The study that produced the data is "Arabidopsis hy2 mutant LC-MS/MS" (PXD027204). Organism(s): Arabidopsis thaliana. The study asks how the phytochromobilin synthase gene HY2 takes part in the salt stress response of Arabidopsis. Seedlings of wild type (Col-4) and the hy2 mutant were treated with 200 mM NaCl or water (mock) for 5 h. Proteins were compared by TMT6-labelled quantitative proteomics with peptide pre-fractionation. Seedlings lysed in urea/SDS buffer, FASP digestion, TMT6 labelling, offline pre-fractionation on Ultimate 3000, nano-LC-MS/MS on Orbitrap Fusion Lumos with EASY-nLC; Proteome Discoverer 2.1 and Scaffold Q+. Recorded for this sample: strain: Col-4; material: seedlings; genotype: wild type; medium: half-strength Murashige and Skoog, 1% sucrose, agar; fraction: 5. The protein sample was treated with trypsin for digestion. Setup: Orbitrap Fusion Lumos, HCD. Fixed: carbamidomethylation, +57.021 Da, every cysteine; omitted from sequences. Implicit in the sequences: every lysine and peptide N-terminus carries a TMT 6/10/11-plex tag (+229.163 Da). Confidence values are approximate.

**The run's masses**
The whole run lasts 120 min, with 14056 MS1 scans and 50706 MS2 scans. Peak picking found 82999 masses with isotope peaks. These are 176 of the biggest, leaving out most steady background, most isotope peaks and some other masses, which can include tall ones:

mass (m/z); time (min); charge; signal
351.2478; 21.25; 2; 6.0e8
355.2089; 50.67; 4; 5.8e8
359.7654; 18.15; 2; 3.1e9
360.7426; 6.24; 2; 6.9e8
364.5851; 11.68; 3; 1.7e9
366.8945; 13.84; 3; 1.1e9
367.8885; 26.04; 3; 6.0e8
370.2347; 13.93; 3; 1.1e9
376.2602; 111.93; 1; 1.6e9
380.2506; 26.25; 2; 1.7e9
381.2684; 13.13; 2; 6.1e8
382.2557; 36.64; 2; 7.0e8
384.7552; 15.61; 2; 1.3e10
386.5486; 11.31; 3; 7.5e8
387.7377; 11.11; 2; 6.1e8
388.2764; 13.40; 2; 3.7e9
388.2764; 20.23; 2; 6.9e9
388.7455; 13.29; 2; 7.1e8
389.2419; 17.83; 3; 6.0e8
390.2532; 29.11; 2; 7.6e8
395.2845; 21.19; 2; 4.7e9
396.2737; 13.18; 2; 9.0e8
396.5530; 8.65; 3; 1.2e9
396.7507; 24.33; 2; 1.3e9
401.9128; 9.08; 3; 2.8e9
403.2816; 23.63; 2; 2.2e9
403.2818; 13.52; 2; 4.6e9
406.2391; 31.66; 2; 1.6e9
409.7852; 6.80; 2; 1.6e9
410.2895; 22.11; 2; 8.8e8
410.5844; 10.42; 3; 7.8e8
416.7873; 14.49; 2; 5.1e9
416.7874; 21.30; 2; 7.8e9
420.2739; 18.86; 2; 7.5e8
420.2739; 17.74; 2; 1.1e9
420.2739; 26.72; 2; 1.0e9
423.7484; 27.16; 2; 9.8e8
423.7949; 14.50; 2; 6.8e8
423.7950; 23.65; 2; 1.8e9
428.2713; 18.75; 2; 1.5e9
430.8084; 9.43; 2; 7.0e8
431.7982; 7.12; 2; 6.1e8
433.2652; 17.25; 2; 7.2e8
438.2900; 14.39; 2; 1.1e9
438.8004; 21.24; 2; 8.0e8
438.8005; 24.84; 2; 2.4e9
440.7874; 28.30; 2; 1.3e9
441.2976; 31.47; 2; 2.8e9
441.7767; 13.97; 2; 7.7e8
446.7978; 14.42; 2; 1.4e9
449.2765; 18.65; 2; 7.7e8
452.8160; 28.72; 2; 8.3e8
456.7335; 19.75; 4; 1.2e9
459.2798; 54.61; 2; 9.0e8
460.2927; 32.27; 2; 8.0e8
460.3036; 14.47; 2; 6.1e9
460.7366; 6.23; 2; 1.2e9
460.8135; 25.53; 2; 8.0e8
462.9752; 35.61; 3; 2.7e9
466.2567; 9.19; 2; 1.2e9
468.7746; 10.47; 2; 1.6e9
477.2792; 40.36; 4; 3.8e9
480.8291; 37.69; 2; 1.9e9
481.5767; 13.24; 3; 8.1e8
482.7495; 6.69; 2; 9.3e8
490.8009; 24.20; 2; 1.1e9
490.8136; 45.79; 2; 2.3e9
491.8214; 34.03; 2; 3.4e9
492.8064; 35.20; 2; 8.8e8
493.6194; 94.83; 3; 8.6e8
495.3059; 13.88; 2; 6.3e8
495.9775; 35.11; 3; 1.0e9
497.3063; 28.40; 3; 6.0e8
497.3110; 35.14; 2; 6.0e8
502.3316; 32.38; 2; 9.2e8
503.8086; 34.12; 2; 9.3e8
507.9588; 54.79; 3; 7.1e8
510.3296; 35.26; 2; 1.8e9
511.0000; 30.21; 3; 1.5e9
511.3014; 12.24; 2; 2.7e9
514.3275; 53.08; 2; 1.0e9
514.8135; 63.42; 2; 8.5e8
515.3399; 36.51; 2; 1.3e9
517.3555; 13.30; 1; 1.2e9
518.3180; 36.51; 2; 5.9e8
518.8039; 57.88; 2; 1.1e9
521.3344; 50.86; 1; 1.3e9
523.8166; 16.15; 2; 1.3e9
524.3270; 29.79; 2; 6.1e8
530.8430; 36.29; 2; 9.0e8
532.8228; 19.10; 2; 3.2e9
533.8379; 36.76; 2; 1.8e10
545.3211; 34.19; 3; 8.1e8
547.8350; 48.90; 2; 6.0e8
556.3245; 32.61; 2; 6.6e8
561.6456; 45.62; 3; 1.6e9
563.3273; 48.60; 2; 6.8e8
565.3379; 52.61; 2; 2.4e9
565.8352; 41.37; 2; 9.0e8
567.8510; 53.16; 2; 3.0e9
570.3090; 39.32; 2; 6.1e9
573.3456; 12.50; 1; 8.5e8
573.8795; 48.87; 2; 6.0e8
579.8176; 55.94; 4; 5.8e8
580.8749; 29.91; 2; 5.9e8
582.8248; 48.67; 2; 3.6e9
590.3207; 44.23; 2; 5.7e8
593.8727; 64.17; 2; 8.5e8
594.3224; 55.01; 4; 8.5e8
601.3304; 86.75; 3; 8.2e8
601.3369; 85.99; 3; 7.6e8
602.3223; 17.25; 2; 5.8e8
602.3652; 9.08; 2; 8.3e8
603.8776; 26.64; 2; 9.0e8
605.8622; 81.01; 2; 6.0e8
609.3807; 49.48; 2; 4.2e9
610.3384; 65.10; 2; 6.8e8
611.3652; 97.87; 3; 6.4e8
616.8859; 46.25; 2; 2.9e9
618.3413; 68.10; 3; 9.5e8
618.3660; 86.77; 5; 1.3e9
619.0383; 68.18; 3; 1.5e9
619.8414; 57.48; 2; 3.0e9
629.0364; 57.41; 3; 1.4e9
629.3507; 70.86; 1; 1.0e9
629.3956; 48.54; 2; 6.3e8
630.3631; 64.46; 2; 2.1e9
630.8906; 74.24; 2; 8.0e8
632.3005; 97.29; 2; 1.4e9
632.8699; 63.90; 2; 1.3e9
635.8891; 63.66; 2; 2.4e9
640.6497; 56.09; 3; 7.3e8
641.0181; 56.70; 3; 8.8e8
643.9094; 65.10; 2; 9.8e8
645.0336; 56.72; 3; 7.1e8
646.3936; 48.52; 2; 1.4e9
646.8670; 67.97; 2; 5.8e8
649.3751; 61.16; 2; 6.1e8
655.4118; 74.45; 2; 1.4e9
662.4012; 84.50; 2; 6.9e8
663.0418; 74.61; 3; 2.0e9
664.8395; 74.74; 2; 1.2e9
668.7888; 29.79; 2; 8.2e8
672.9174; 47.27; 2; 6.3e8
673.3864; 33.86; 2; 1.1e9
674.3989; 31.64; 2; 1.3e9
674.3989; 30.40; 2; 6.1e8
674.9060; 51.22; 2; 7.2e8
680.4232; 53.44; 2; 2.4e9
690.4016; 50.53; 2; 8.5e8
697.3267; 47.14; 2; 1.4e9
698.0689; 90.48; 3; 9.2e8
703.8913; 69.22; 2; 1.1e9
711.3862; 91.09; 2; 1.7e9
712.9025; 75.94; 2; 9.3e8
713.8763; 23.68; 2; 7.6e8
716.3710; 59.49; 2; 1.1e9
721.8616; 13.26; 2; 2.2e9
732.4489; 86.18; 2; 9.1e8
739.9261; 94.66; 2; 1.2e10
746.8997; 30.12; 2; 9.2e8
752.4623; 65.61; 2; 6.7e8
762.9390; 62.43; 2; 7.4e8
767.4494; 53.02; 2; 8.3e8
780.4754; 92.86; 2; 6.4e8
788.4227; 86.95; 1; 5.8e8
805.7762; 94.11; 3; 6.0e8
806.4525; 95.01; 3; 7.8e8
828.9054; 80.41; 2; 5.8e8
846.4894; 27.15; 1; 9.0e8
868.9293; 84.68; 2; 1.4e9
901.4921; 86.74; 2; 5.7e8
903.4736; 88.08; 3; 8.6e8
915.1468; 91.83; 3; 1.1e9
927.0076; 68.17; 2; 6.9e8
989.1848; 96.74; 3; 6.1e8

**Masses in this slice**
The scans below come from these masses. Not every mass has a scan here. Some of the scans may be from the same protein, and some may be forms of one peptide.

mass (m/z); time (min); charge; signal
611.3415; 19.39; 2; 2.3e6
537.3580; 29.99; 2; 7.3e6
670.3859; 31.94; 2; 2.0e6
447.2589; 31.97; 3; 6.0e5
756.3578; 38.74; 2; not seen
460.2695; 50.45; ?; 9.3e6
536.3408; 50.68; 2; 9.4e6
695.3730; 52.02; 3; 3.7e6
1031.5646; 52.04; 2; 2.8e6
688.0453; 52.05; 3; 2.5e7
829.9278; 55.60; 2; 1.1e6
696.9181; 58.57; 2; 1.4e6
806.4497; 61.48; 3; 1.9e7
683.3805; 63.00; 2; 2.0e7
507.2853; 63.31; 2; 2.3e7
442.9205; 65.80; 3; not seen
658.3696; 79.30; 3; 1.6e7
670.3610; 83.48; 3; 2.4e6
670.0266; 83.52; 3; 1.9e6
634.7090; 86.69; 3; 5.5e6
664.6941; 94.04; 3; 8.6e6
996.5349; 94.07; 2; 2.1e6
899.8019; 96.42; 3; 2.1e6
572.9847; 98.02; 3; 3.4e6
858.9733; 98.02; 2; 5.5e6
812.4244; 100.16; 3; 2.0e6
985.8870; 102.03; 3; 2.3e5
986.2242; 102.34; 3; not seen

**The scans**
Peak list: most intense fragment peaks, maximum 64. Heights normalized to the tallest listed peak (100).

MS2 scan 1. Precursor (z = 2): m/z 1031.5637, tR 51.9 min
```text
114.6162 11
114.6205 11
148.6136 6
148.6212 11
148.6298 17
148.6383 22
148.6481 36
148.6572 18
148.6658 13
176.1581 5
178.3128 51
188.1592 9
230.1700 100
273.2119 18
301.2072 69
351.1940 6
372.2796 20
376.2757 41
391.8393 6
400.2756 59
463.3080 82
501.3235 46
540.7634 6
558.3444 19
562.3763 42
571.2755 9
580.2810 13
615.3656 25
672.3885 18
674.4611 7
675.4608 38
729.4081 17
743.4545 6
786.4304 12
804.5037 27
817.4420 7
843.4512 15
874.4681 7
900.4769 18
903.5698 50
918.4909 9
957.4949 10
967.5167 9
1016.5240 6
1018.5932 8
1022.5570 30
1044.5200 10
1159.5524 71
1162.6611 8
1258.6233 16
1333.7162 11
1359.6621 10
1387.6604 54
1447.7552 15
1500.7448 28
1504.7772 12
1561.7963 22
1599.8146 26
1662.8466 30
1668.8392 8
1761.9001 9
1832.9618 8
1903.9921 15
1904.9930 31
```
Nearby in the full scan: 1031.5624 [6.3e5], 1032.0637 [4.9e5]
Matched peaks: y1 +K (376.2757), y2 +S (463.3080), y3 +V (562.3763), y4 +L (675.4608), y5 +E (804.5037), y6 +V (903.5698), y7 +D (1018.5932), y9 +GS (1162.6611), y12 +GGG (1333.7162), y14 +GG (1447.7552), y15 +G (1504.7772), y16 +G (1561.7963), y17 +T (1662.8466), b1 +A (301.2072), b2 +V (400.2756), b3 +T (501.3235), b4 +G (558.3444), b5 +G (615.3656), b6 +G (672.3885), b7 +G (729.4081), b8 +G (786.4304), b9 +G (843.4512), b10 +G (900.4769), b11 +G (957.4949), b12 +S (1044.5200), b13 +D (1159.5524), b14 +V (1258.6233), b15 +E (1387.6604), b16 +L (1500.7448), b17 +V (1599.8146), b18-H2O (1668.8392), a1 (273.2119), a2 (372.2796), a15 (1359.6621), precursor-H2O 2+ (1022.5570), cleaved tag (230.1700)
Putative IDs:
#1 AVTGGGGGGGGSDVELVSK - firm, 99%
Source protein: Transcription factor Pur-alpha 1 (PURA1, Q9SKZ1)

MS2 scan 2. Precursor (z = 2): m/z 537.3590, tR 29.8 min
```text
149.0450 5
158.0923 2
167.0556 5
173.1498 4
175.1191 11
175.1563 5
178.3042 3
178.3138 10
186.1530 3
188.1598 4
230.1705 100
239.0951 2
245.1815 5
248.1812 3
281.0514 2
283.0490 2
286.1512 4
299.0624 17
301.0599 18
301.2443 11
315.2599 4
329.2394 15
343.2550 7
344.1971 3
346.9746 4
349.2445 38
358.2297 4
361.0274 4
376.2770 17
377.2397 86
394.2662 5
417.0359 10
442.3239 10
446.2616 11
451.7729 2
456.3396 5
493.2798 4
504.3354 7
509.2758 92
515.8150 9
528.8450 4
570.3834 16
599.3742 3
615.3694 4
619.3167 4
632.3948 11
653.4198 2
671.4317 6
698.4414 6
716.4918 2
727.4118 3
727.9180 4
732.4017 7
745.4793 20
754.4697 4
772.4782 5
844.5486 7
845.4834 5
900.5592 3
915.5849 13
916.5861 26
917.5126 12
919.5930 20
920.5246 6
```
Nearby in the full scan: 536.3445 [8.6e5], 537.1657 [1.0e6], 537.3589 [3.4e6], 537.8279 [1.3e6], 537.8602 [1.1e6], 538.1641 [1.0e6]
Matched peaks: y1 +K (376.2770), y3 +AG (504.3354), y5 +AG (632.3948), y6 +L (745.4793), b1 +V (329.2394), b2 +L (442.3239), b4 +AG (570.3834), b6 +AG (698.4414), y5-NH3 (615.3694), a1 (301.2443), precursor-NH3 2+ (528.8450), cleaved tag (230.1705)
Putative IDs:
#1 VLAGAGK - fair, 70%
Source protein: DExH-box ATP-dependent RNA helicase DExH12 (BRR2A, Q9SYP1), if the peptide is right
Probable co-eluting peptide: LLNTTQR/2 at m/z 537.83, with y1 (175.1191), b2 (456.3396), y5 (619.3167), b4 (671.4317), y6 (732.4017), b5 (772.4782)

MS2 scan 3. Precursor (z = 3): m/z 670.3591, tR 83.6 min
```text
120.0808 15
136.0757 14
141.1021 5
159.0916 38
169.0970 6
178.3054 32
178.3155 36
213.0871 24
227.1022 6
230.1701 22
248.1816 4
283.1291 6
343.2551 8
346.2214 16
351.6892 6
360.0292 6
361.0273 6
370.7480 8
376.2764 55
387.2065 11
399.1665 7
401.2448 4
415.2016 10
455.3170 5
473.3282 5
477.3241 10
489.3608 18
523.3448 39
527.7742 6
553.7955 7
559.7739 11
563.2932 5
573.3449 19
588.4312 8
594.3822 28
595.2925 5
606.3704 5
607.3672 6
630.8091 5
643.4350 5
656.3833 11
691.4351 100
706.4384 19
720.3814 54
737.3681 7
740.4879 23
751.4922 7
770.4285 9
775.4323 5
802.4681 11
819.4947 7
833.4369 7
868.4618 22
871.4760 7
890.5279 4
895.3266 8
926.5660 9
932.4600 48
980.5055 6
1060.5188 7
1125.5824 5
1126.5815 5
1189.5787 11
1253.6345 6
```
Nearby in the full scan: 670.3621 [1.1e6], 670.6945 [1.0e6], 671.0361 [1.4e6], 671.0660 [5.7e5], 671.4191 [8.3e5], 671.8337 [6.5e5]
Matched peaks: y1 +K (376.2764), y2 +F (523.3448), y3 +A (594.3822), y4 +P (691.4351), y4 2+ (346.2214), y5 +Q (819.4947), y6 +A (890.5279), b1 +I (343.2551), b3 +TE (573.3449), b4 +M[Oxidation] (720.3814), b6 +PD (932.4600), b8 +WA (1189.5787), y5-NH3 (802.4681), b4-CH4SO (656.3833), b6-CH4SO (868.4618), b8-CH4SO (1125.5824), b9-CH4SO (1253.6345), internal PA-CO (141.1021), internal PA (169.0970), internal PD (213.0871), internal PDW (399.1665), immonium F (120.0808), immonium W (159.0916), cleaved tag (230.1701), b8-CH4SO M+1 (1126.5815)
Putative IDs:
#1 ITEM[Oxidation]PDWAQPAFK selected as M+1 - firm, 99%
Source protein: DExH-box ATP-dependent RNA helicase DExH12 (BRR2A, Q9SYP1)

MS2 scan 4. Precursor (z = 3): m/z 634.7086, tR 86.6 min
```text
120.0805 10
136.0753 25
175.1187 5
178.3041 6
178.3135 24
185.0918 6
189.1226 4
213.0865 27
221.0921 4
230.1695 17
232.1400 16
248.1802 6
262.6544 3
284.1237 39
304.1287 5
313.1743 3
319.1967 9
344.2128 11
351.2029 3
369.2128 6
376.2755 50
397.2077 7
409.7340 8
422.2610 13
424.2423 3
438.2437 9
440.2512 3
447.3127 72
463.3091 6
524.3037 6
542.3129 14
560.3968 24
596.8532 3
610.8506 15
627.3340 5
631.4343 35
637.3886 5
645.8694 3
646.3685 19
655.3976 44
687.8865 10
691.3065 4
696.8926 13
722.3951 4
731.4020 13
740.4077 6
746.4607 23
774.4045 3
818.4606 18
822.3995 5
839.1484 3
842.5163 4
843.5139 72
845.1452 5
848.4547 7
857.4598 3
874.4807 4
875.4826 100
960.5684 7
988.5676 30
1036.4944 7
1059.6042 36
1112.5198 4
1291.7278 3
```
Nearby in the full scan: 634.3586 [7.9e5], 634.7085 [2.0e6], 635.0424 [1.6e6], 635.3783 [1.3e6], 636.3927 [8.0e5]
Matched peaks: y1 +K (376.2755), y2 +A (447.3127), y3 +L (560.3968), y4 +A (631.4343), y5 +D (746.4607), y6 +P (843.5139), y6 2+ (422.2610), b1 +N (344.2128), b3 +PT (542.3129), b4 +L (655.3976), b5 +Y (818.4606), b6 +G (875.4826), b7 +L (988.5676), b8 +A (1059.6042), b2-NH3 (424.2423), b3-H2O (524.3037), b4-H2O (637.3886), a7 (960.5684), internal PD-CO (185.0918), internal PD (213.0865), internal YG (221.0921), internal APD (284.1237), internal LAPD (397.2077), immonium Y (136.0753), cleaved tag (230.1695)
Putative IDs:
#1 NPTLYGLAPDALAK - firm, 99%
Source protein: DExH-box ATP-dependent RNA helicase DExH12 (BRR2A, Q9SYP1)

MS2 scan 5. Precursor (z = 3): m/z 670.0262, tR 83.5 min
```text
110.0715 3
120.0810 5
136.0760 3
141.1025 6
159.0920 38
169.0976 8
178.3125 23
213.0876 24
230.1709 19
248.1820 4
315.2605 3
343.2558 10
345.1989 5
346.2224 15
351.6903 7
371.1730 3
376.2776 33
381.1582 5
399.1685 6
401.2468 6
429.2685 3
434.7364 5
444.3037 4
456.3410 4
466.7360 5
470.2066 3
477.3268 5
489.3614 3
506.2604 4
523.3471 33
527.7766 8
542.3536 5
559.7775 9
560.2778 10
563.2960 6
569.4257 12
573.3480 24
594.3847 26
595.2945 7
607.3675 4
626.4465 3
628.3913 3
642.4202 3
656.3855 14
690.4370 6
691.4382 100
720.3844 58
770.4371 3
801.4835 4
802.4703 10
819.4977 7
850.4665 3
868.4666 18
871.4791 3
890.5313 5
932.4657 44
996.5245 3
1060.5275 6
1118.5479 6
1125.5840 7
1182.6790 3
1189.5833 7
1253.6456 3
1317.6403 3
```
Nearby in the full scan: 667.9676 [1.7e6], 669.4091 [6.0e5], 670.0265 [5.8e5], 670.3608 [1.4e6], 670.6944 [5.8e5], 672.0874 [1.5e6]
Matched peaks: y1 +K (376.2776), y2 +F (523.3471), y3 +A (594.3847), y4 +P (691.4382), y4 2+ (346.2224), y5 +Q (819.4977), y6 +A (890.5313), b1 +I (343.2558), b2 +T (444.3037), b3 +E (573.3480), b4 +M[Oxidation] (720.3844), b6 +PD (932.4657), b7 +W (1118.5479), b8 +A (1189.5833), b9 +Q (1317.6403), y5-NH3 (802.4703), b4-CH4SO (656.3855), b6-CH4SO (868.4666), b8-CH4SO (1125.5840), b9-CH4SO (1253.6456), a1 (315.2605), internal PA-CO (141.1025), internal PA (169.0976), internal PD (213.0876), internal PDW (399.1685), internal PDWA (470.2066), immonium F (120.0810), immonium W (159.0920), cleaved tag (230.1709)
Putative IDs:
#1 ITEM[Oxidation]PDWAQPAFK - firm, 99%
Source protein: DExH-box ATP-dependent RNA helicase DExH12 (BRR2A, Q9SYP1)

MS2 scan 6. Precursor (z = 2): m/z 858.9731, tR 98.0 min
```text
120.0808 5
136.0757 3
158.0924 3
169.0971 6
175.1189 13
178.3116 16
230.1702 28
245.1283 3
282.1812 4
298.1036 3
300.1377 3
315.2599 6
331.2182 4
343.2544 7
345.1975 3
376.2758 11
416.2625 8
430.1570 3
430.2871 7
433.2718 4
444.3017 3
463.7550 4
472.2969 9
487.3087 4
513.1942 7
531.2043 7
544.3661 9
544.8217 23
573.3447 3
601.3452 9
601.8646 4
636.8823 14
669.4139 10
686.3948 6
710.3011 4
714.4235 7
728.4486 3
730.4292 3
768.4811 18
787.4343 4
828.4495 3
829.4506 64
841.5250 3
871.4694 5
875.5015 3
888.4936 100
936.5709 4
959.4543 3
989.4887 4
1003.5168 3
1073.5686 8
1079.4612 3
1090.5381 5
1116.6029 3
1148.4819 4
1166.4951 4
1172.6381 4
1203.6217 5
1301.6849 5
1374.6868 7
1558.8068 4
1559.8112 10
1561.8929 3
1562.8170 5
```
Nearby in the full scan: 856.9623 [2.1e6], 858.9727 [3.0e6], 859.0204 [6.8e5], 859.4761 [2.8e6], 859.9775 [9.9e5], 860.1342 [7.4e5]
Matched peaks: y1 +R (175.1189), y3 +QI (416.2625), y7 (888.4936), y8 +D (1003.5168), y9 +L (1116.6029), y11 +EE (1374.6868), b1 +L (343.2544), b2 +E (472.2969), b3 +E (601.3452), b4 +L (714.4235), b5 +D (829.4506), b7 +PF (1073.5686), b8 +V (1172.6381), b9 +E (1301.6849), y1-NH3 (158.0924), y7-NH3 (871.4694), a1 (315.2599), a2 (444.3017), a3 (573.3447), internal PF (245.1283), immonium F (120.0808), cleaved tag (230.1702)
Putative IDs:
#1 LEELDPFVEQIR - firm, 99%
Source protein: DExH-box ATP-dependent RNA helicase DExH12 (BRR2A, Q9SYP1)

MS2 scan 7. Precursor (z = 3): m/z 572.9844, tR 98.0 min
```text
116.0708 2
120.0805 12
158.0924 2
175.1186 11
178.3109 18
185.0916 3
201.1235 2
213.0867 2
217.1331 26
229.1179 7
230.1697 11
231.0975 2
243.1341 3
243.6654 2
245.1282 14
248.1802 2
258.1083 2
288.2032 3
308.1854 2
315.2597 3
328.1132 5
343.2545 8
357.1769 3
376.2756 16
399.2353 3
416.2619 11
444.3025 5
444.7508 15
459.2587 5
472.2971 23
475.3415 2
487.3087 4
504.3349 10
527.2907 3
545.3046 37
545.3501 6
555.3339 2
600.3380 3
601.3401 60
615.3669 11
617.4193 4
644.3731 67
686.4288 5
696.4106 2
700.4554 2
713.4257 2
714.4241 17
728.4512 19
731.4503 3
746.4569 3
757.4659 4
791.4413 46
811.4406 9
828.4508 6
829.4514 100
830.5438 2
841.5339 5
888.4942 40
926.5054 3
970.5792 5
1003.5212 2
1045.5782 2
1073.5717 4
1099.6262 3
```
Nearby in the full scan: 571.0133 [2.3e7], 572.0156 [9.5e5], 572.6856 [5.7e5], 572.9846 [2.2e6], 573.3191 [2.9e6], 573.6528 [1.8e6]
Same neutral mass as scan 6, in a different charge state and at about the same time. Shared peaks include that scan's b3, b4, b5, b7, y1, y3, y7 and y8.
Matched peaks: y1 +R (175.1186), y2 +I (288.2032), y3 +Q (416.2619), y4 +E (545.3046), y5 +V (644.3731), y6 +F (791.4413), y7 +P (888.4942), y7 2+ (444.7508), y8 +D (1003.5212), b1 +L (343.2545), b2 +E (472.2971), b3 +E (601.3401), b4 +L (714.4241), b5 +D (829.4514), b6 +P (926.5054), b7 +F (1073.5717), y1-NH3 (158.0924), y3-NH3 (399.2353), y4-H2O (527.2907), b4-H2O (696.4106), b5-H2O (811.4406), a1 (315.2597), a2 (444.3025), a4 (686.4288), a7 (1045.5782), internal DP-CO (185.0916), internal LD-CO (201.1235), internal DP (213.0867), internal PF-CO (217.1331), internal LD (229.1179), internal EL (243.1341), internal PF (245.1282), internal EQ (258.1083), internal VEQ (357.1769), immonium F (120.0805), cleaved tag (230.1697)
Putative IDs:
#1 LEELDPFVEQIR - firm, 99%
Source protein: DExH-box ATP-dependent RNA helicase DExH12 (BRR2A, Q9SYP1)

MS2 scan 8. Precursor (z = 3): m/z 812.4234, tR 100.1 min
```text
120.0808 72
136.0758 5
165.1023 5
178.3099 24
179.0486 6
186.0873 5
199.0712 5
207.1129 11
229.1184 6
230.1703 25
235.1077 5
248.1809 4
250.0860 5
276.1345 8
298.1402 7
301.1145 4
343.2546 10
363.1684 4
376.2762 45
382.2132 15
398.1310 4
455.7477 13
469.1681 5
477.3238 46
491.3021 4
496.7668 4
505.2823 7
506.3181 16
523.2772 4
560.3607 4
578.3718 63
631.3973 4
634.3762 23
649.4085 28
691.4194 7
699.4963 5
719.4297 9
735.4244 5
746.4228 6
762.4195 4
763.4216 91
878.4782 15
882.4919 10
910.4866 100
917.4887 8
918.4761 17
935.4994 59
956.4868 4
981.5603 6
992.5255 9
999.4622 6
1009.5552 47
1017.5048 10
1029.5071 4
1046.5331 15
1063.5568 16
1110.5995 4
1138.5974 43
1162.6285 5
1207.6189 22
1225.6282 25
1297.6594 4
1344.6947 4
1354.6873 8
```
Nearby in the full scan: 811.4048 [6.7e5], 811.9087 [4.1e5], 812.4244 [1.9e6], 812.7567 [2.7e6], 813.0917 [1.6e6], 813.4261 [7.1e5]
Matched peaks: y1 +K (376.2762), y2 +T (477.3238), y3 +T (578.3718), y4 +A (649.4085), y6 +DN (878.4782), y7 +G (935.4994), y8 +Q (1063.5568), y10 +SF (1297.6594), b1 +L (343.2546), b2 +Y (506.3181), b3 +Q (634.3762), b4 +E (763.4216), b5 +F (910.4866), b6 +V (1009.5552), b7 +E (1138.5974), b8 +S (1225.6282), y3-H2O (560.3607), y4-H2O (631.3973), y5-NH3 (746.4228), y7-H2O (917.4887), y7-NH3 (918.4761), y8-NH3 (1046.5331), y8-H2O 2+ (523.2772), b6-NH3 (992.5255), b8-H2O (1207.6189), b9-H2O (1354.6873), a4 (735.4244), a5 (882.4919), a6 (981.5603), a7 (1110.5995), internal QG (186.0873), internal SF-CO (207.1129), internal VE (229.1184), internal SF (235.1077), internal FQ (276.1345), internal QGD (301.1145), internal SFQ (363.1684), immonium F (120.0808), immonium Y (136.0758), cleaved tag (230.1703)
Putative IDs:
#1 LYQEFVESFQGDNATTK - firm, 99%
Source protein: Protein RRC1 (RRC1, Q9C5J3)

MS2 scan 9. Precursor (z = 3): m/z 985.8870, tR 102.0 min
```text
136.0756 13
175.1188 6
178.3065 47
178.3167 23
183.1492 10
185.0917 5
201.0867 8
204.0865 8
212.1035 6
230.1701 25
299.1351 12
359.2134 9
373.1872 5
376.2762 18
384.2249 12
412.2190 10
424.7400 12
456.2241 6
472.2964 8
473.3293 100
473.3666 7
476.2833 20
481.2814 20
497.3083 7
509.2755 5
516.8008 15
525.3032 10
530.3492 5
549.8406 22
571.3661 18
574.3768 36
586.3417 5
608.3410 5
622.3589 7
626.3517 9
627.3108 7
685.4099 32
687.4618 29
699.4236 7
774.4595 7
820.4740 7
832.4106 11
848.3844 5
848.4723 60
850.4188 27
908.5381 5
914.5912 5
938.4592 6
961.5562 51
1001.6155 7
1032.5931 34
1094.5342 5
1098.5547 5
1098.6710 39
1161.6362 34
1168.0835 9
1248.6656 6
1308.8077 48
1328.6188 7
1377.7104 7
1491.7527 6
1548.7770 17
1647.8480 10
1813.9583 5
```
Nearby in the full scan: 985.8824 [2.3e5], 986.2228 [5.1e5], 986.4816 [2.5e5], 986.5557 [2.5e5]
Matched peaks: y1 +K (376.2762), y2 +P (473.3293), y3 +T (574.3768), y4 +L (687.4618), y7 +GGI (914.5912), y8 +S (1001.6155), y9 +P (1098.6710), y9 2+ (549.8406), y11 +PL (1308.8077), b1 +E (359.2134), b2 +L (472.2964), b3 +V (571.3661), b4 +N (685.4099), b5 +Y (848.4723), b6 +L (961.5562), b7 +A (1032.5931), b8 +E (1161.6362), b9 +S (1248.6656), b10 +E (1377.7104), b12 +GG (1491.7527), b13 +G (1548.7770), b14 +V (1647.8480), a5 (820.4740), internal PS (185.0917), internal AE (201.0867), internal PSGG (299.1351), internal PSGGI (412.2190), internal PLPSGG (509.2755), internal PSGGIL (525.3032), immonium Y (136.0756), cleaved tag (230.1701)
Putative IDs:
#1 ELVNYLAESEGGGVPLPSGGILTPK - firm, 99%
Source protein: AT3g61540/F2A19_140 (F2A19.140, Q9M314)

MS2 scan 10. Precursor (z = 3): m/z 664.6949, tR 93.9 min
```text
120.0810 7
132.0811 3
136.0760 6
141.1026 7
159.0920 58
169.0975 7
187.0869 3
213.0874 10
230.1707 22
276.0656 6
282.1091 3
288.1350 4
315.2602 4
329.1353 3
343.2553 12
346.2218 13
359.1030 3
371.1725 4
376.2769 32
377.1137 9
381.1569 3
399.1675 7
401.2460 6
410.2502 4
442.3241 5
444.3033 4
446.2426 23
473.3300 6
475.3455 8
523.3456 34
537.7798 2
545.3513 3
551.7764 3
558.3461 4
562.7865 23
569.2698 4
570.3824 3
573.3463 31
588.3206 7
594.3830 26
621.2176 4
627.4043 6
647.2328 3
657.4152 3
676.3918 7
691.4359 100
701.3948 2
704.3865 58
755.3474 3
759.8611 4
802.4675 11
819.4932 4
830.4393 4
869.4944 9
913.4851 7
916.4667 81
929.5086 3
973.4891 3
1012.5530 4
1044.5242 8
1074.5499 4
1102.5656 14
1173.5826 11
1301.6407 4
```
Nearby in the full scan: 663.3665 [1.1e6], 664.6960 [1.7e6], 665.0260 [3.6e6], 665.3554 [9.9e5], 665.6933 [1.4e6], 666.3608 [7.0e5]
Against scan 5, this peptide measures about 15.99 Da lighter. The peaks in common include that scan's b2, b3, y1, y2, y3, y4, y4 2+ and y5. Shifted by that mass: that scan's b4 to 704.3865, b6 to 916.4667, b8 to 1173.5826, b9 to 1301.6407.
Matched peaks: y1 +K (376.2769), y2 +F (523.3456), y3 +A (594.3830), y4 +P (691.4359), y4 2+ (346.2218), y5 +Q (819.4932), y5 2+ (410.2502), b1 +I (343.2553), b2 +T (444.3033), b3 +E (573.3463), b4 +M (704.3865), b6 +PD (916.4667), b8 +WA (1173.5826), b9 +Q (1301.6407), y5-NH3 (802.4675), a1 (315.2602), a3 (545.3513), a4 (676.3918), internal PA-CO (141.1026), internal PA (169.0975), internal PD (213.0874), internal PDW (399.1675), immonium F (120.0810), immonium W (159.0920), cleaved tag (230.1707)
Putative IDs:
#1 ITEMPDWAQPAFK - firm, 99%
Source protein: DExH-box ATP-dependent RNA helicase DExH12 (BRR2A, Q9SYP1)

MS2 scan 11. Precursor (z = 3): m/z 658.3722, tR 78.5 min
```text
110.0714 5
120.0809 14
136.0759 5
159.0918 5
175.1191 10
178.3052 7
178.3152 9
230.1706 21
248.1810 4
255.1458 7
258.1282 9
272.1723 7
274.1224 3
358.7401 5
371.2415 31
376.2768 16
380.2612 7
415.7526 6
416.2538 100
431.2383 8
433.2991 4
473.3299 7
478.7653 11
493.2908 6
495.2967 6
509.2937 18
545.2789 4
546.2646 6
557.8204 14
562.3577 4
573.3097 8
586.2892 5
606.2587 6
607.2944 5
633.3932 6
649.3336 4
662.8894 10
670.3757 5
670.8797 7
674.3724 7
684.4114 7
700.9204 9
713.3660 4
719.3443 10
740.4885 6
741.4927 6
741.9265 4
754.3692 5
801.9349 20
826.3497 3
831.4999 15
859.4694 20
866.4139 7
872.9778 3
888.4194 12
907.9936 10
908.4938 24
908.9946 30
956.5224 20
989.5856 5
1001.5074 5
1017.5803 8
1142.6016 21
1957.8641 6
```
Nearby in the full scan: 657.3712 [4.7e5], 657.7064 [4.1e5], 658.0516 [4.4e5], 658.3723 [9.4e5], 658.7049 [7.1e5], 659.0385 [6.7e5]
Matched peaks: y1 +R (175.1191), y2 +P (272.1723), y3 +V (371.2415), y5 +YD (649.3336), y7 +PL (859.4694), y8 +P (956.5224), y8 2+ (478.7653), y9 +W (1142.6016), b2 2+ +KE (358.7401), b3 +D (831.4999), b3 2+ (416.2538), b4 +W (1017.5803), b4 2+ (509.2937), b5 2+ +P (557.8204), b7 2+ +PL (662.8894), b9 2+ +YD (801.9349), y2-NH3 (255.1458), a4 (989.5856), internal PPLYD (586.2892), immonium Y (136.0759), immonium W (159.0918), cleaved tag (230.1706)
Putative IDs:
#1 KEDWPPLYDVPR - firm, 99%
Source protein: AT3g61540/F2A19_140 (F2A19.140, Q9M314)

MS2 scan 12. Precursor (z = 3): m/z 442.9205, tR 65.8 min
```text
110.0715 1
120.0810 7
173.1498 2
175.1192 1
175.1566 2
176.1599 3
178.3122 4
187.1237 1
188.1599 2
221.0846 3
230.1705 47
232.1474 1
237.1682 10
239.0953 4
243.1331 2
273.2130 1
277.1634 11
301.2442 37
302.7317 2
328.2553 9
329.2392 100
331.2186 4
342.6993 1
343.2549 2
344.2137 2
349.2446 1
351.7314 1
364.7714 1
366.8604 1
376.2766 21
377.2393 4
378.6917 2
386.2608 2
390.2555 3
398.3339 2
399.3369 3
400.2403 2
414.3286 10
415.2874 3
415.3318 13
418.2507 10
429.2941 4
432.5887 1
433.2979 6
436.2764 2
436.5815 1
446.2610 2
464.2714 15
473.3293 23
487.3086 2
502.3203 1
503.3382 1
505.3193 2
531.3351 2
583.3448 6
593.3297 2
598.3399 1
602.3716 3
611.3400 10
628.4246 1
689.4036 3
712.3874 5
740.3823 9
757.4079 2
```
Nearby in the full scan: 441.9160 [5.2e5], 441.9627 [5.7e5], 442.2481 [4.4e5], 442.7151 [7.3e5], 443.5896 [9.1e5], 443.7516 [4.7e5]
Matched peaks: y1 +K (376.2766), y2 +P (473.3293), y2 2+ (237.1682), b1 +F (377.2393), b2 +S (464.2714), b3 +F (611.3400), b4 +E (740.3823), b2-H2O (446.2610), b3-H2O (593.3297), a1 (349.2446), a2 (436.2764), a3 (583.3448), a4 (712.3874), immonium F (120.0810), cleaved tag (230.1705)
Putative IDs:
#1 FSFENPK - firm, 99%
Source protein: DExH-box ATP-dependent RNA helicase DExH12 (BRR2A, Q9SYP1)

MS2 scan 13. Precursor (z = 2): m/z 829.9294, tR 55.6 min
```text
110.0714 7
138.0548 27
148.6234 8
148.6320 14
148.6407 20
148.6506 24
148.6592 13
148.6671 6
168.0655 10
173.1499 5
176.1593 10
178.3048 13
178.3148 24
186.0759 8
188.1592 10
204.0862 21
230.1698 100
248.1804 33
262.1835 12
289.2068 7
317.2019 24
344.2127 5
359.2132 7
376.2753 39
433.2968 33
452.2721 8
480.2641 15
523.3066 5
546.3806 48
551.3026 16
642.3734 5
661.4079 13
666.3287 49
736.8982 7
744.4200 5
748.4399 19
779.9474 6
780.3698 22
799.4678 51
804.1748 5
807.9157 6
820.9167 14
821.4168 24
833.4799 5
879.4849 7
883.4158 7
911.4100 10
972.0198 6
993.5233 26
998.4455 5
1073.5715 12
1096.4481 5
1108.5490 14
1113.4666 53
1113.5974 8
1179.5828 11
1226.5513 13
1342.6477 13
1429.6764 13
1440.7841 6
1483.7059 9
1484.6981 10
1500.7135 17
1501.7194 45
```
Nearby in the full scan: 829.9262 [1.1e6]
Matched peaks: y1 +K (376.2753), y2 +G (433.2968), y3 +I (546.3806), y4 +D (661.4079), y5 +S (748.4399), y6 +M (879.4849), y7 +N (993.5233), y8 +D (1108.5490), y9 +A (1179.5828), y10 +Y (1342.6477), b1 +S (317.2019), b2 +Y (480.2641), b3 +A (551.3026), b4 +D (666.3287), b5 +N (780.3698), b6 +M (911.4100), b7 +S (998.4455), b8 +D (1113.4666), b9 +I (1226.5513), b8-NH3 (1096.4481), a1 (289.2068), a2 (452.2721), a3 (523.3066), a6 (883.4158), precursor-H2O 2+ (820.9167), precursor-NH3 2+ (821.4168), cleaved tag (230.1698)
Putative IDs:
#1 SYADNMSDIGK - firm, 99%
Source protein: Protein RRC1 (RRC1, Q9C5J3)

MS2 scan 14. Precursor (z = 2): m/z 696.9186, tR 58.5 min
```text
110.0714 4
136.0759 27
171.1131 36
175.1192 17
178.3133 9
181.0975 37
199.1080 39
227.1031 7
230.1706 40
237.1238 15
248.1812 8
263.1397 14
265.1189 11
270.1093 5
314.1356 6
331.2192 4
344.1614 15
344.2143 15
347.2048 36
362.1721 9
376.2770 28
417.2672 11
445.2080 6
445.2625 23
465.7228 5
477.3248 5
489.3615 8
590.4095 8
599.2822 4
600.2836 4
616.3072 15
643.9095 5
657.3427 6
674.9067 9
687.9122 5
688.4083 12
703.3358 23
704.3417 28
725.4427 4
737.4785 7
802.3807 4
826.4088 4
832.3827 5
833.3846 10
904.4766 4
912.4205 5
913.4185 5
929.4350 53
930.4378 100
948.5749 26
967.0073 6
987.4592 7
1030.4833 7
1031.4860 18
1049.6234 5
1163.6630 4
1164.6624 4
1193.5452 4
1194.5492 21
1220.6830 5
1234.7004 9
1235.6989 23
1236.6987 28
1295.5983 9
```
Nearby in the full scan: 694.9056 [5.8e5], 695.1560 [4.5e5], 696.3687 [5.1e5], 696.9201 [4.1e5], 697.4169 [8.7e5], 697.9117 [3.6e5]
Matched peaks: y1 +K (376.2770), y2 +L (489.3615), y3 +T (590.4095), y4 +F (737.4785), y7 +PGG (948.5749), y8 +T (1049.6234), b1 +N (344.2143), b2 +T (445.2625), b7 (904.4766), a2 (417.2672), precursor-H2O 2+ (687.9122), precursor-NH3 2+ (688.4083), cleaved tag (230.1706)
Putative IDs:
#1 NTPGGFTLK - firm, 99%
Source protein: SNARE-interacting protein KEULE (KEU, Q9C5X3)

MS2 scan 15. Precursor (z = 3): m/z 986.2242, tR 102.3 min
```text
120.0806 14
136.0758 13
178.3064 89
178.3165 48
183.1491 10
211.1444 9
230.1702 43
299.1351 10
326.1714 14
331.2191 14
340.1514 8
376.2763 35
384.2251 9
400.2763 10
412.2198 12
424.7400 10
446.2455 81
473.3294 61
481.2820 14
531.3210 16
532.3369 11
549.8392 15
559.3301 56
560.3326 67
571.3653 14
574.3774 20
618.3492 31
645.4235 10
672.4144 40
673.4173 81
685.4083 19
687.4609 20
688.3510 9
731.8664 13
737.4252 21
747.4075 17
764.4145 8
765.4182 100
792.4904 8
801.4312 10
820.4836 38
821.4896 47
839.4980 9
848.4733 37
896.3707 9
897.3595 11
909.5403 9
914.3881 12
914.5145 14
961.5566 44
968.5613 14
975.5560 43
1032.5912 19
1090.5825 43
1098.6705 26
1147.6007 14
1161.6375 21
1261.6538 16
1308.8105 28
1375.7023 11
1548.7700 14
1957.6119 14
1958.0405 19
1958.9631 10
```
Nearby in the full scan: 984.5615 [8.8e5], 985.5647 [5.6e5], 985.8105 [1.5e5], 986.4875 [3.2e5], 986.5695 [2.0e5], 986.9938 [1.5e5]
Matched peaks: y1 +K (376.2763), y2 +P (473.3294), y3 +T (574.3774), y4 +L (687.4609), y9 (1098.6705), y9 2+ (549.8392), y11 +PL (1308.8105), b3 +ELV (571.3653), b4 +N (685.4083), b5 +Y (848.4733), b6 +L (961.5566), b7 +A (1032.5912), b8 +E (1161.6375), b13 (1548.7700), a1 (331.2191), internal PSGG (299.1351), internal PSGGI (412.2198), immonium Y (136.0758), cleaved tag (230.1702)
Putative IDs:
#1 ELVNYLAESEGGGVPLPSGGILTPK selected as M+1 - firm, 99%
Source protein: AT3g61540/F2A19_140 (F2A19.140, Q9M314)

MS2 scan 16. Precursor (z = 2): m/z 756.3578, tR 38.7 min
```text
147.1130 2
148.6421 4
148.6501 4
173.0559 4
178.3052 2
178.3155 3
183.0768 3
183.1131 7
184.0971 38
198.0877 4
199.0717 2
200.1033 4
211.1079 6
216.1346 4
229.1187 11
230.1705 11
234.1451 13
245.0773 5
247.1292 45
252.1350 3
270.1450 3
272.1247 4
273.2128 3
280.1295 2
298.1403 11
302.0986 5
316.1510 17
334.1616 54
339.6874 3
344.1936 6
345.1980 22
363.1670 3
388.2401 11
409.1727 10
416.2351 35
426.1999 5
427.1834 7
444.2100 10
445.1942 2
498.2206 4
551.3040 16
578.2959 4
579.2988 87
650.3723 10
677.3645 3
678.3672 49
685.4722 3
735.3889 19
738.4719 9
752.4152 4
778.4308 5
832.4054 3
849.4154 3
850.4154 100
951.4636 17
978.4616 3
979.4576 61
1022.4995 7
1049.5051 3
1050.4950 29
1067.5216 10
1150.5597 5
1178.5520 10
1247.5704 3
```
Matched peaks: nothing assigned
Putative IDs: none found

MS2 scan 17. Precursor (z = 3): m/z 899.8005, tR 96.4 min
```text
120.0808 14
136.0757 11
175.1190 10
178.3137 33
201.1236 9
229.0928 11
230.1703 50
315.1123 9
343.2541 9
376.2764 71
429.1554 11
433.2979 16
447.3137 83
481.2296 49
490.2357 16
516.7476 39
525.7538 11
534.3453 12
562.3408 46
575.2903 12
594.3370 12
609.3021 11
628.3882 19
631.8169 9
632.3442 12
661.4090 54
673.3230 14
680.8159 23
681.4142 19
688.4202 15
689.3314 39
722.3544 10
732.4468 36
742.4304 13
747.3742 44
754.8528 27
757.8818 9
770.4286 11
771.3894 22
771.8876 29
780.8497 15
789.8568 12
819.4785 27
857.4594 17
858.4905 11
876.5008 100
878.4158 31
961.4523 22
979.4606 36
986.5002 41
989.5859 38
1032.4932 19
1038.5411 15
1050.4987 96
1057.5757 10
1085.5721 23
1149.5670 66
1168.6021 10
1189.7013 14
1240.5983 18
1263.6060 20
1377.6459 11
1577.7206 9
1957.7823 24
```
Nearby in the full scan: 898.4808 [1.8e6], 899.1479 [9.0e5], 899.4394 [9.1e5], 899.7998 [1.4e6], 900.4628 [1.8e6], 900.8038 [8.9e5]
Matched peaks: y1 +K (376.2764), y2 +A (447.3137), y3 +D (562.3408), y4 +V (661.4090), y5 +A (732.4468), y6 +S (819.4785), y7 +G (876.5008), y8 +L (989.5859), y10 +SL (1189.7013), b1 +L (343.2541), b4 +SSD (632.3442), b5 +D (747.3742), b6 +M (878.4158), b7 +T (979.4606), b8 +A (1050.4987), b9 +V (1149.5670), b10 +N (1263.6060), b11 +N (1377.6459), y7-H2O (858.4905), b7-H2O (961.4523), b8-H2O (1032.4932), b13-H2O (1577.7206), internal SL (201.1236), internal NN (229.0928), cleaved tag (230.1703)
Putative IDs:
#1 LSSDDMTAVNNMSLLGSAVDAK - firm, 99%
Source protein: SNARE-interacting protein KEULE (KEU, Q9C5X3)
Probable co-eluting peptide: DLGINDEVM[Oxidation]LLSDGNGEFTGK/3 at m/z 900.13, with y2 (433.2979), y3 (534.3453), b4 (628.3882), y4 (681.4142), b5 (742.4304), b6 (857.4594), b7 (986.5002), y8 (1038.5411), b8 (1085.5721), y10 (1240.5983)

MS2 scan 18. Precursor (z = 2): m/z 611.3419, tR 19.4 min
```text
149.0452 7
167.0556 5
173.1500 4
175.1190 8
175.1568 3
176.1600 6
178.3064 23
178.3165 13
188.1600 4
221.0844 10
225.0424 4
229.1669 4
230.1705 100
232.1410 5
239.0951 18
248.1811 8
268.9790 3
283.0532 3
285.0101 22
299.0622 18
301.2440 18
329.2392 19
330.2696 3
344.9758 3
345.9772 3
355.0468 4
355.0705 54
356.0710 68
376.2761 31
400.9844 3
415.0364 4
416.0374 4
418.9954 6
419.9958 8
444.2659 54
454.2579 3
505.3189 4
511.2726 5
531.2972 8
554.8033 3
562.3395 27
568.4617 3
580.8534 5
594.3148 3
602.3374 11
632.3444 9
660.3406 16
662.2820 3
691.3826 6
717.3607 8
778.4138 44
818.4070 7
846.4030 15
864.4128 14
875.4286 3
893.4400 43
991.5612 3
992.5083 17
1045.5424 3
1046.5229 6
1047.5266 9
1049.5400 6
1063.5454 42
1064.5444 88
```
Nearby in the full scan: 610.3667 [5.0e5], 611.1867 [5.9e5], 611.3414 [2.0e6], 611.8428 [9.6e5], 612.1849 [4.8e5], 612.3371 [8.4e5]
Matched peaks: y1 +K (376.2761), y2 +E (505.3189), y3 +G (562.3395), y4 +E (691.3826), y5 +S (778.4138), y6 +D (893.4400), b1 +V (329.2392), b2 +D (444.2659), b3 +S (531.2972), b4 +E (660.3406), b5 +G (717.3607), b6 +E (846.4030), y6-H2O (875.4286), a1 (301.2440), a4 (632.3444), a6 (818.4070), precursor-H2O 2+ (602.3374), cleaved tag (230.1705)
Putative IDs:
#1 VDSEGEK - firm, 99%
Source protein: Protein RRC1 (RRC1, Q9C5J3)

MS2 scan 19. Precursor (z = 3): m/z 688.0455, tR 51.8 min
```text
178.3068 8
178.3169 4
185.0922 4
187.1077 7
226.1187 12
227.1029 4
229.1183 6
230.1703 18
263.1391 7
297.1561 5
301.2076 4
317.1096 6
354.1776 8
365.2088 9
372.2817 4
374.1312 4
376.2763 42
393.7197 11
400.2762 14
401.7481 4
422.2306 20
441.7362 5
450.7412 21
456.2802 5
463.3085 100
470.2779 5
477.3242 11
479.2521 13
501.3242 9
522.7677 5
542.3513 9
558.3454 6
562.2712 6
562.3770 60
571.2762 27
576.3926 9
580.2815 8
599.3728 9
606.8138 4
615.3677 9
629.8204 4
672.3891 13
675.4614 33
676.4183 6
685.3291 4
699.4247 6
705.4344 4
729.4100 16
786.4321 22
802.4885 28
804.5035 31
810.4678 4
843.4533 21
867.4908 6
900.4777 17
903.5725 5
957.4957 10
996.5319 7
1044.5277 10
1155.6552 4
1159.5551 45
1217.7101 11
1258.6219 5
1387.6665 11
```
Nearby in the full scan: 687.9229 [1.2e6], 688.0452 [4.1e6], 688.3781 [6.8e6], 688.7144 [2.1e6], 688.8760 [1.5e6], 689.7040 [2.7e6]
Same neutral mass as scan 1, in a different charge state and at about the same time. The peaks in common include that scan's b14, b15, y1, y2, y3, y4, y5 and y6.
Matched peaks: y1 +K (376.2763), y2 +S (463.3085), y3 +V (562.3770), y4 +L (675.4614), y5 +E (804.5035), y6 +V (903.5725), b1 +A (301.2076), b2 +V (400.2762), b3 +T (501.3242), b4 +G (558.3454), b5 +G (615.3677), b6 +G (672.3891), b7 +G (729.4100), b8 +G (786.4321), b9 +G (843.4533), b10 +G (900.4777), b11 +G (957.4957), b12 +S (1044.5277), b13 +D (1159.5551), b14 +V (1258.6219), b15 +E (1387.6665), a2 (372.2817), internal VS (187.1077), internal VE (229.1183), internal GGSD (317.1096), cleaved tag (230.1703)
Putative IDs:
#1 AVTGGGGGGGGSDVELVSK - firm, 99%
Source protein: Transcription factor Pur-alpha 1 (PURA1, Q9SKZ1)

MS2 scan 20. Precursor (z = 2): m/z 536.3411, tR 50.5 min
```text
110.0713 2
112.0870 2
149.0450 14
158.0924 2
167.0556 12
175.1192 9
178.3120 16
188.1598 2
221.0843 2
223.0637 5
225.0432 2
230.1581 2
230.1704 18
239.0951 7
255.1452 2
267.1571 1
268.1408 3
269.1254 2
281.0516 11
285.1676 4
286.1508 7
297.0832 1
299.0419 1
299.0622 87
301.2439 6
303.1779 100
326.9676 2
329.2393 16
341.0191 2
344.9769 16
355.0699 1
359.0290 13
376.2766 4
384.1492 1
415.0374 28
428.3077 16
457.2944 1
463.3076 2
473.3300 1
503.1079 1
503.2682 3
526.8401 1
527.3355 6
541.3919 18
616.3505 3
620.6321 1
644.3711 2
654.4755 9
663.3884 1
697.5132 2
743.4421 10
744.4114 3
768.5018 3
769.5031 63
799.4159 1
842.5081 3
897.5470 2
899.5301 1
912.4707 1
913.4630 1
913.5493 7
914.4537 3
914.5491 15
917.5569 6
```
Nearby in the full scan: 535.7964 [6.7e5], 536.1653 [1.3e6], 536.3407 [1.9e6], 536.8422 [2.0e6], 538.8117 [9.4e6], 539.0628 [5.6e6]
Matched peaks: y1 +R (175.1192), y2 +Q (303.1779), y5 +LLD (644.3711), y6 +V (743.4421), b1 +V (329.2393), b2 +V (428.3077), b3 +L (541.3919), b4 +L (654.4755), b5 +D (769.5031), y1-NH3 (158.0924), y2-H2O (285.1676), y2-NH3 (286.1508), a1 (301.2439), precursor-H2O 2+ (527.3355), immonium R-NH3 (112.0870), cleaved tag (230.1704)
Putative IDs:
#1 VVLLDQR - firm, 99%
Source protein: AT3g61540/F2A19_140 (F2A19.140, Q9M314)

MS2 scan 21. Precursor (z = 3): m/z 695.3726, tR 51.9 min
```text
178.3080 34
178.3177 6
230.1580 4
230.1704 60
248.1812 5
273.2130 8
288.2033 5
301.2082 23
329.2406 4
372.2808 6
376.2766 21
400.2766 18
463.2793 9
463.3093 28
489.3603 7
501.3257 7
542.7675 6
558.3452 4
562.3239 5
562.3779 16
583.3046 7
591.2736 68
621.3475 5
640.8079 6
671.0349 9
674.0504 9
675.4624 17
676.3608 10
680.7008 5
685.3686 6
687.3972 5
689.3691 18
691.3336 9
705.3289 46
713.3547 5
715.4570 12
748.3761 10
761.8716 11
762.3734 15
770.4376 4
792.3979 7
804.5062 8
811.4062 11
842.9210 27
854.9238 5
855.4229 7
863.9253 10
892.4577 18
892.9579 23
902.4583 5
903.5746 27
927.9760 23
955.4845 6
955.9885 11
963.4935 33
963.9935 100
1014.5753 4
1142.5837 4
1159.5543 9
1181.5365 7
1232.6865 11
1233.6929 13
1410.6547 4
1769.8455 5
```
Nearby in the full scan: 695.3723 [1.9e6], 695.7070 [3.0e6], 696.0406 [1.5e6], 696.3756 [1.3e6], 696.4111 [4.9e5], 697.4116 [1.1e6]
Relative to scan 19, the neutral mass is about 21.98 Da heavier. Shared peaks include that scan's b3, b4, y1, y2, y3, y4, y5 and y6. Shifted by that mass: that scan's b13 to 1181.5365.
Matched peaks: y1 +K (376.2766), y2 +S (463.3093), y3 +V (562.3779), y4 +L (675.4624), y5 +E (804.5062), y6 +V (903.5746), y16 2+ (792.3979), y17 2+ +T (842.9210), y18 2+ +V (892.4577), b1 +A (301.2082), b2 +V (400.2766), b3 +T (501.3257), b4 +G (558.3452), b13 (1181.5365), a1 (273.2130), a2 (372.2808), precursor-H2O 3+ (689.3691), cleaved tag (230.1704), y18 2+ M+1 (892.9579)
Putative IDs:
#1 AVTGGGGGGGGSDVELVSK + a sodium ion in place of a proton (+21.982 Da) (site open) - good, 90%
Source protein: Transcription factor Pur-alpha 1 (PURA1, Q9SKZ1)

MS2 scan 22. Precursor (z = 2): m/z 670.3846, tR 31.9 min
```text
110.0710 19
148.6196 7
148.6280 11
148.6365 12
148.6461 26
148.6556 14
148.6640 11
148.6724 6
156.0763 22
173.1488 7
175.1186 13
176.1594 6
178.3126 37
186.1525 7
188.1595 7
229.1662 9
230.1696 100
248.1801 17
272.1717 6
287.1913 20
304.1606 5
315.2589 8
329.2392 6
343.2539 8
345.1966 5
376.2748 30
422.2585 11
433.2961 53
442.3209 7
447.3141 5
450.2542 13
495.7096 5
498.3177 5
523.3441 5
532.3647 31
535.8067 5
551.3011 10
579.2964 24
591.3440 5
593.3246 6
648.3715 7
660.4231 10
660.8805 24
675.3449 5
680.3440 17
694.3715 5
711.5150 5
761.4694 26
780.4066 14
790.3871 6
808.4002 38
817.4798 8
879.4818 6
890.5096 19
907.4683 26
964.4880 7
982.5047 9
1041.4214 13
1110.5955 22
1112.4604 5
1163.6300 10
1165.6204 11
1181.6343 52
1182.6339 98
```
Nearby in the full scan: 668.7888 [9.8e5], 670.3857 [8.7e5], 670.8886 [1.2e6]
Matched peaks: y1 +K (376.2748), y2 +G (433.2961), y3 +V (532.3647), y4 +Q (660.4231), y5 +T (761.4694), y6 +E (890.5096), b1 +G (287.1913), b2 +Y (450.2542), b3 +E (579.2964), b4 +T (680.3440), b5 +Q (808.4002), b6 +V (907.4683), b7 +G (964.4880), b5-H2O (790.3871), a2 (422.2585), a3 (551.3011), a5 (780.4066), cleaved tag (230.1696)
Putative IDs:
#1 GYETQVGK - firm, 99%
Source protein: ABC transporter B family member 6 (ABCB6, Q8LPT1)

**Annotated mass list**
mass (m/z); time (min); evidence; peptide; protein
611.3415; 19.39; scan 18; VDSEGEK; RRC1
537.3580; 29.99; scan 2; VLAGAGK (uncertain); BRR2A, if the peptide is right
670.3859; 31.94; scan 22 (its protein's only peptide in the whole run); GYETQVGK; ABCB6 (rests on one peptide)
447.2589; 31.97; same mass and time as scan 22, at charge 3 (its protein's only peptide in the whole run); GYETQVGK; ABCB6 (rests on one peptide)
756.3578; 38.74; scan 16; unknown; -
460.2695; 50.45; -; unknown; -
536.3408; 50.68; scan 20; VVLLDQR; F2A19.140
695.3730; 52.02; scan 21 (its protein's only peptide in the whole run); AVTGGGGGGGGSDVELVSK and a sodium ion in place of a proton (+21.982 Da), position not fixed by the fragments; PURA1 (rests on one peptide)
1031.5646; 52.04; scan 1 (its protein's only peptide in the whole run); AVTGGGGGGGGSDVELVSK; PURA1 (rests on one peptide)
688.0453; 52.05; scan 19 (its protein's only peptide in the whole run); AVTGGGGGGGGSDVELVSK; PURA1 (rests on one peptide)
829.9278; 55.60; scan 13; SYADNMSDIGK; RRC1
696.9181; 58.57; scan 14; NTPGGFTLK; KEU
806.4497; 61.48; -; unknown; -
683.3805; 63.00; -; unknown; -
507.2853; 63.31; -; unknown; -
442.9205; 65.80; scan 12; FSFENPK; BRR2A
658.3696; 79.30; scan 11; KEDWPPLYDVPR; F2A19.140
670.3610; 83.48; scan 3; ITEM[Oxidation]PDWAQPAFK selected as M+1; BRR2A
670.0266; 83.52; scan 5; ITEM[Oxidation]PDWAQPAFK; BRR2A
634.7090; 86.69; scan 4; NPTLYGLAPDALAK; BRR2A
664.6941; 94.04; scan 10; ITEMPDWAQPAFK; BRR2A
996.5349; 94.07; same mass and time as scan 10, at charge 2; ITEMPDWAQPAFK; BRR2A
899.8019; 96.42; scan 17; LSSDDMTAVNNMSLLGSAVDAK; KEU
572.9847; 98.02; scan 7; LEELDPFVEQIR; BRR2A
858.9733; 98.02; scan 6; LEELDPFVEQIR; BRR2A
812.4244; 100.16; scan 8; LYQEFVESFQGDNATTK; RRC1
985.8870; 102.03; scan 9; ELVNYLAESEGGGVPLPSGGILTPK; F2A19.140
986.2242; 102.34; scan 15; ELVNYLAESEGGGVPLPSGGILTPK selected as M+1; F2A19.140

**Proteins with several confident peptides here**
- Scans 3, 4, 5, 6, 7, 10 and 12: 4 peptides of DExH-box ATP-dependent RNA helicase DExH12 (BRR2A, Q9SYP1). These scans cover residues 488-500, 956-969, 1621-1632 and 1904-1910 of its 2171 residues. Scan 2 may belong here too.
- Scans 8, 13 and 18: 3 peptides of Protein RRC1 (RRC1, Q9C5J3). These scans cover residues 34-50, 66-72 and 603-613 of its 946 residues.
- Scans 9, 11, 15 and 20: 3 peptides of AT3g61540/F2A19_140 (F2A19.140, Q9M314). These scans cover residues 150-156, 280-304 and 435-446 of its 515 residues.
- Scans 14 and 17: 2 peptides of SNARE-interacting protein KEULE (KEU, Q9C5X3). These scans cover residues 460-481 and 483-491 of its 666 residues.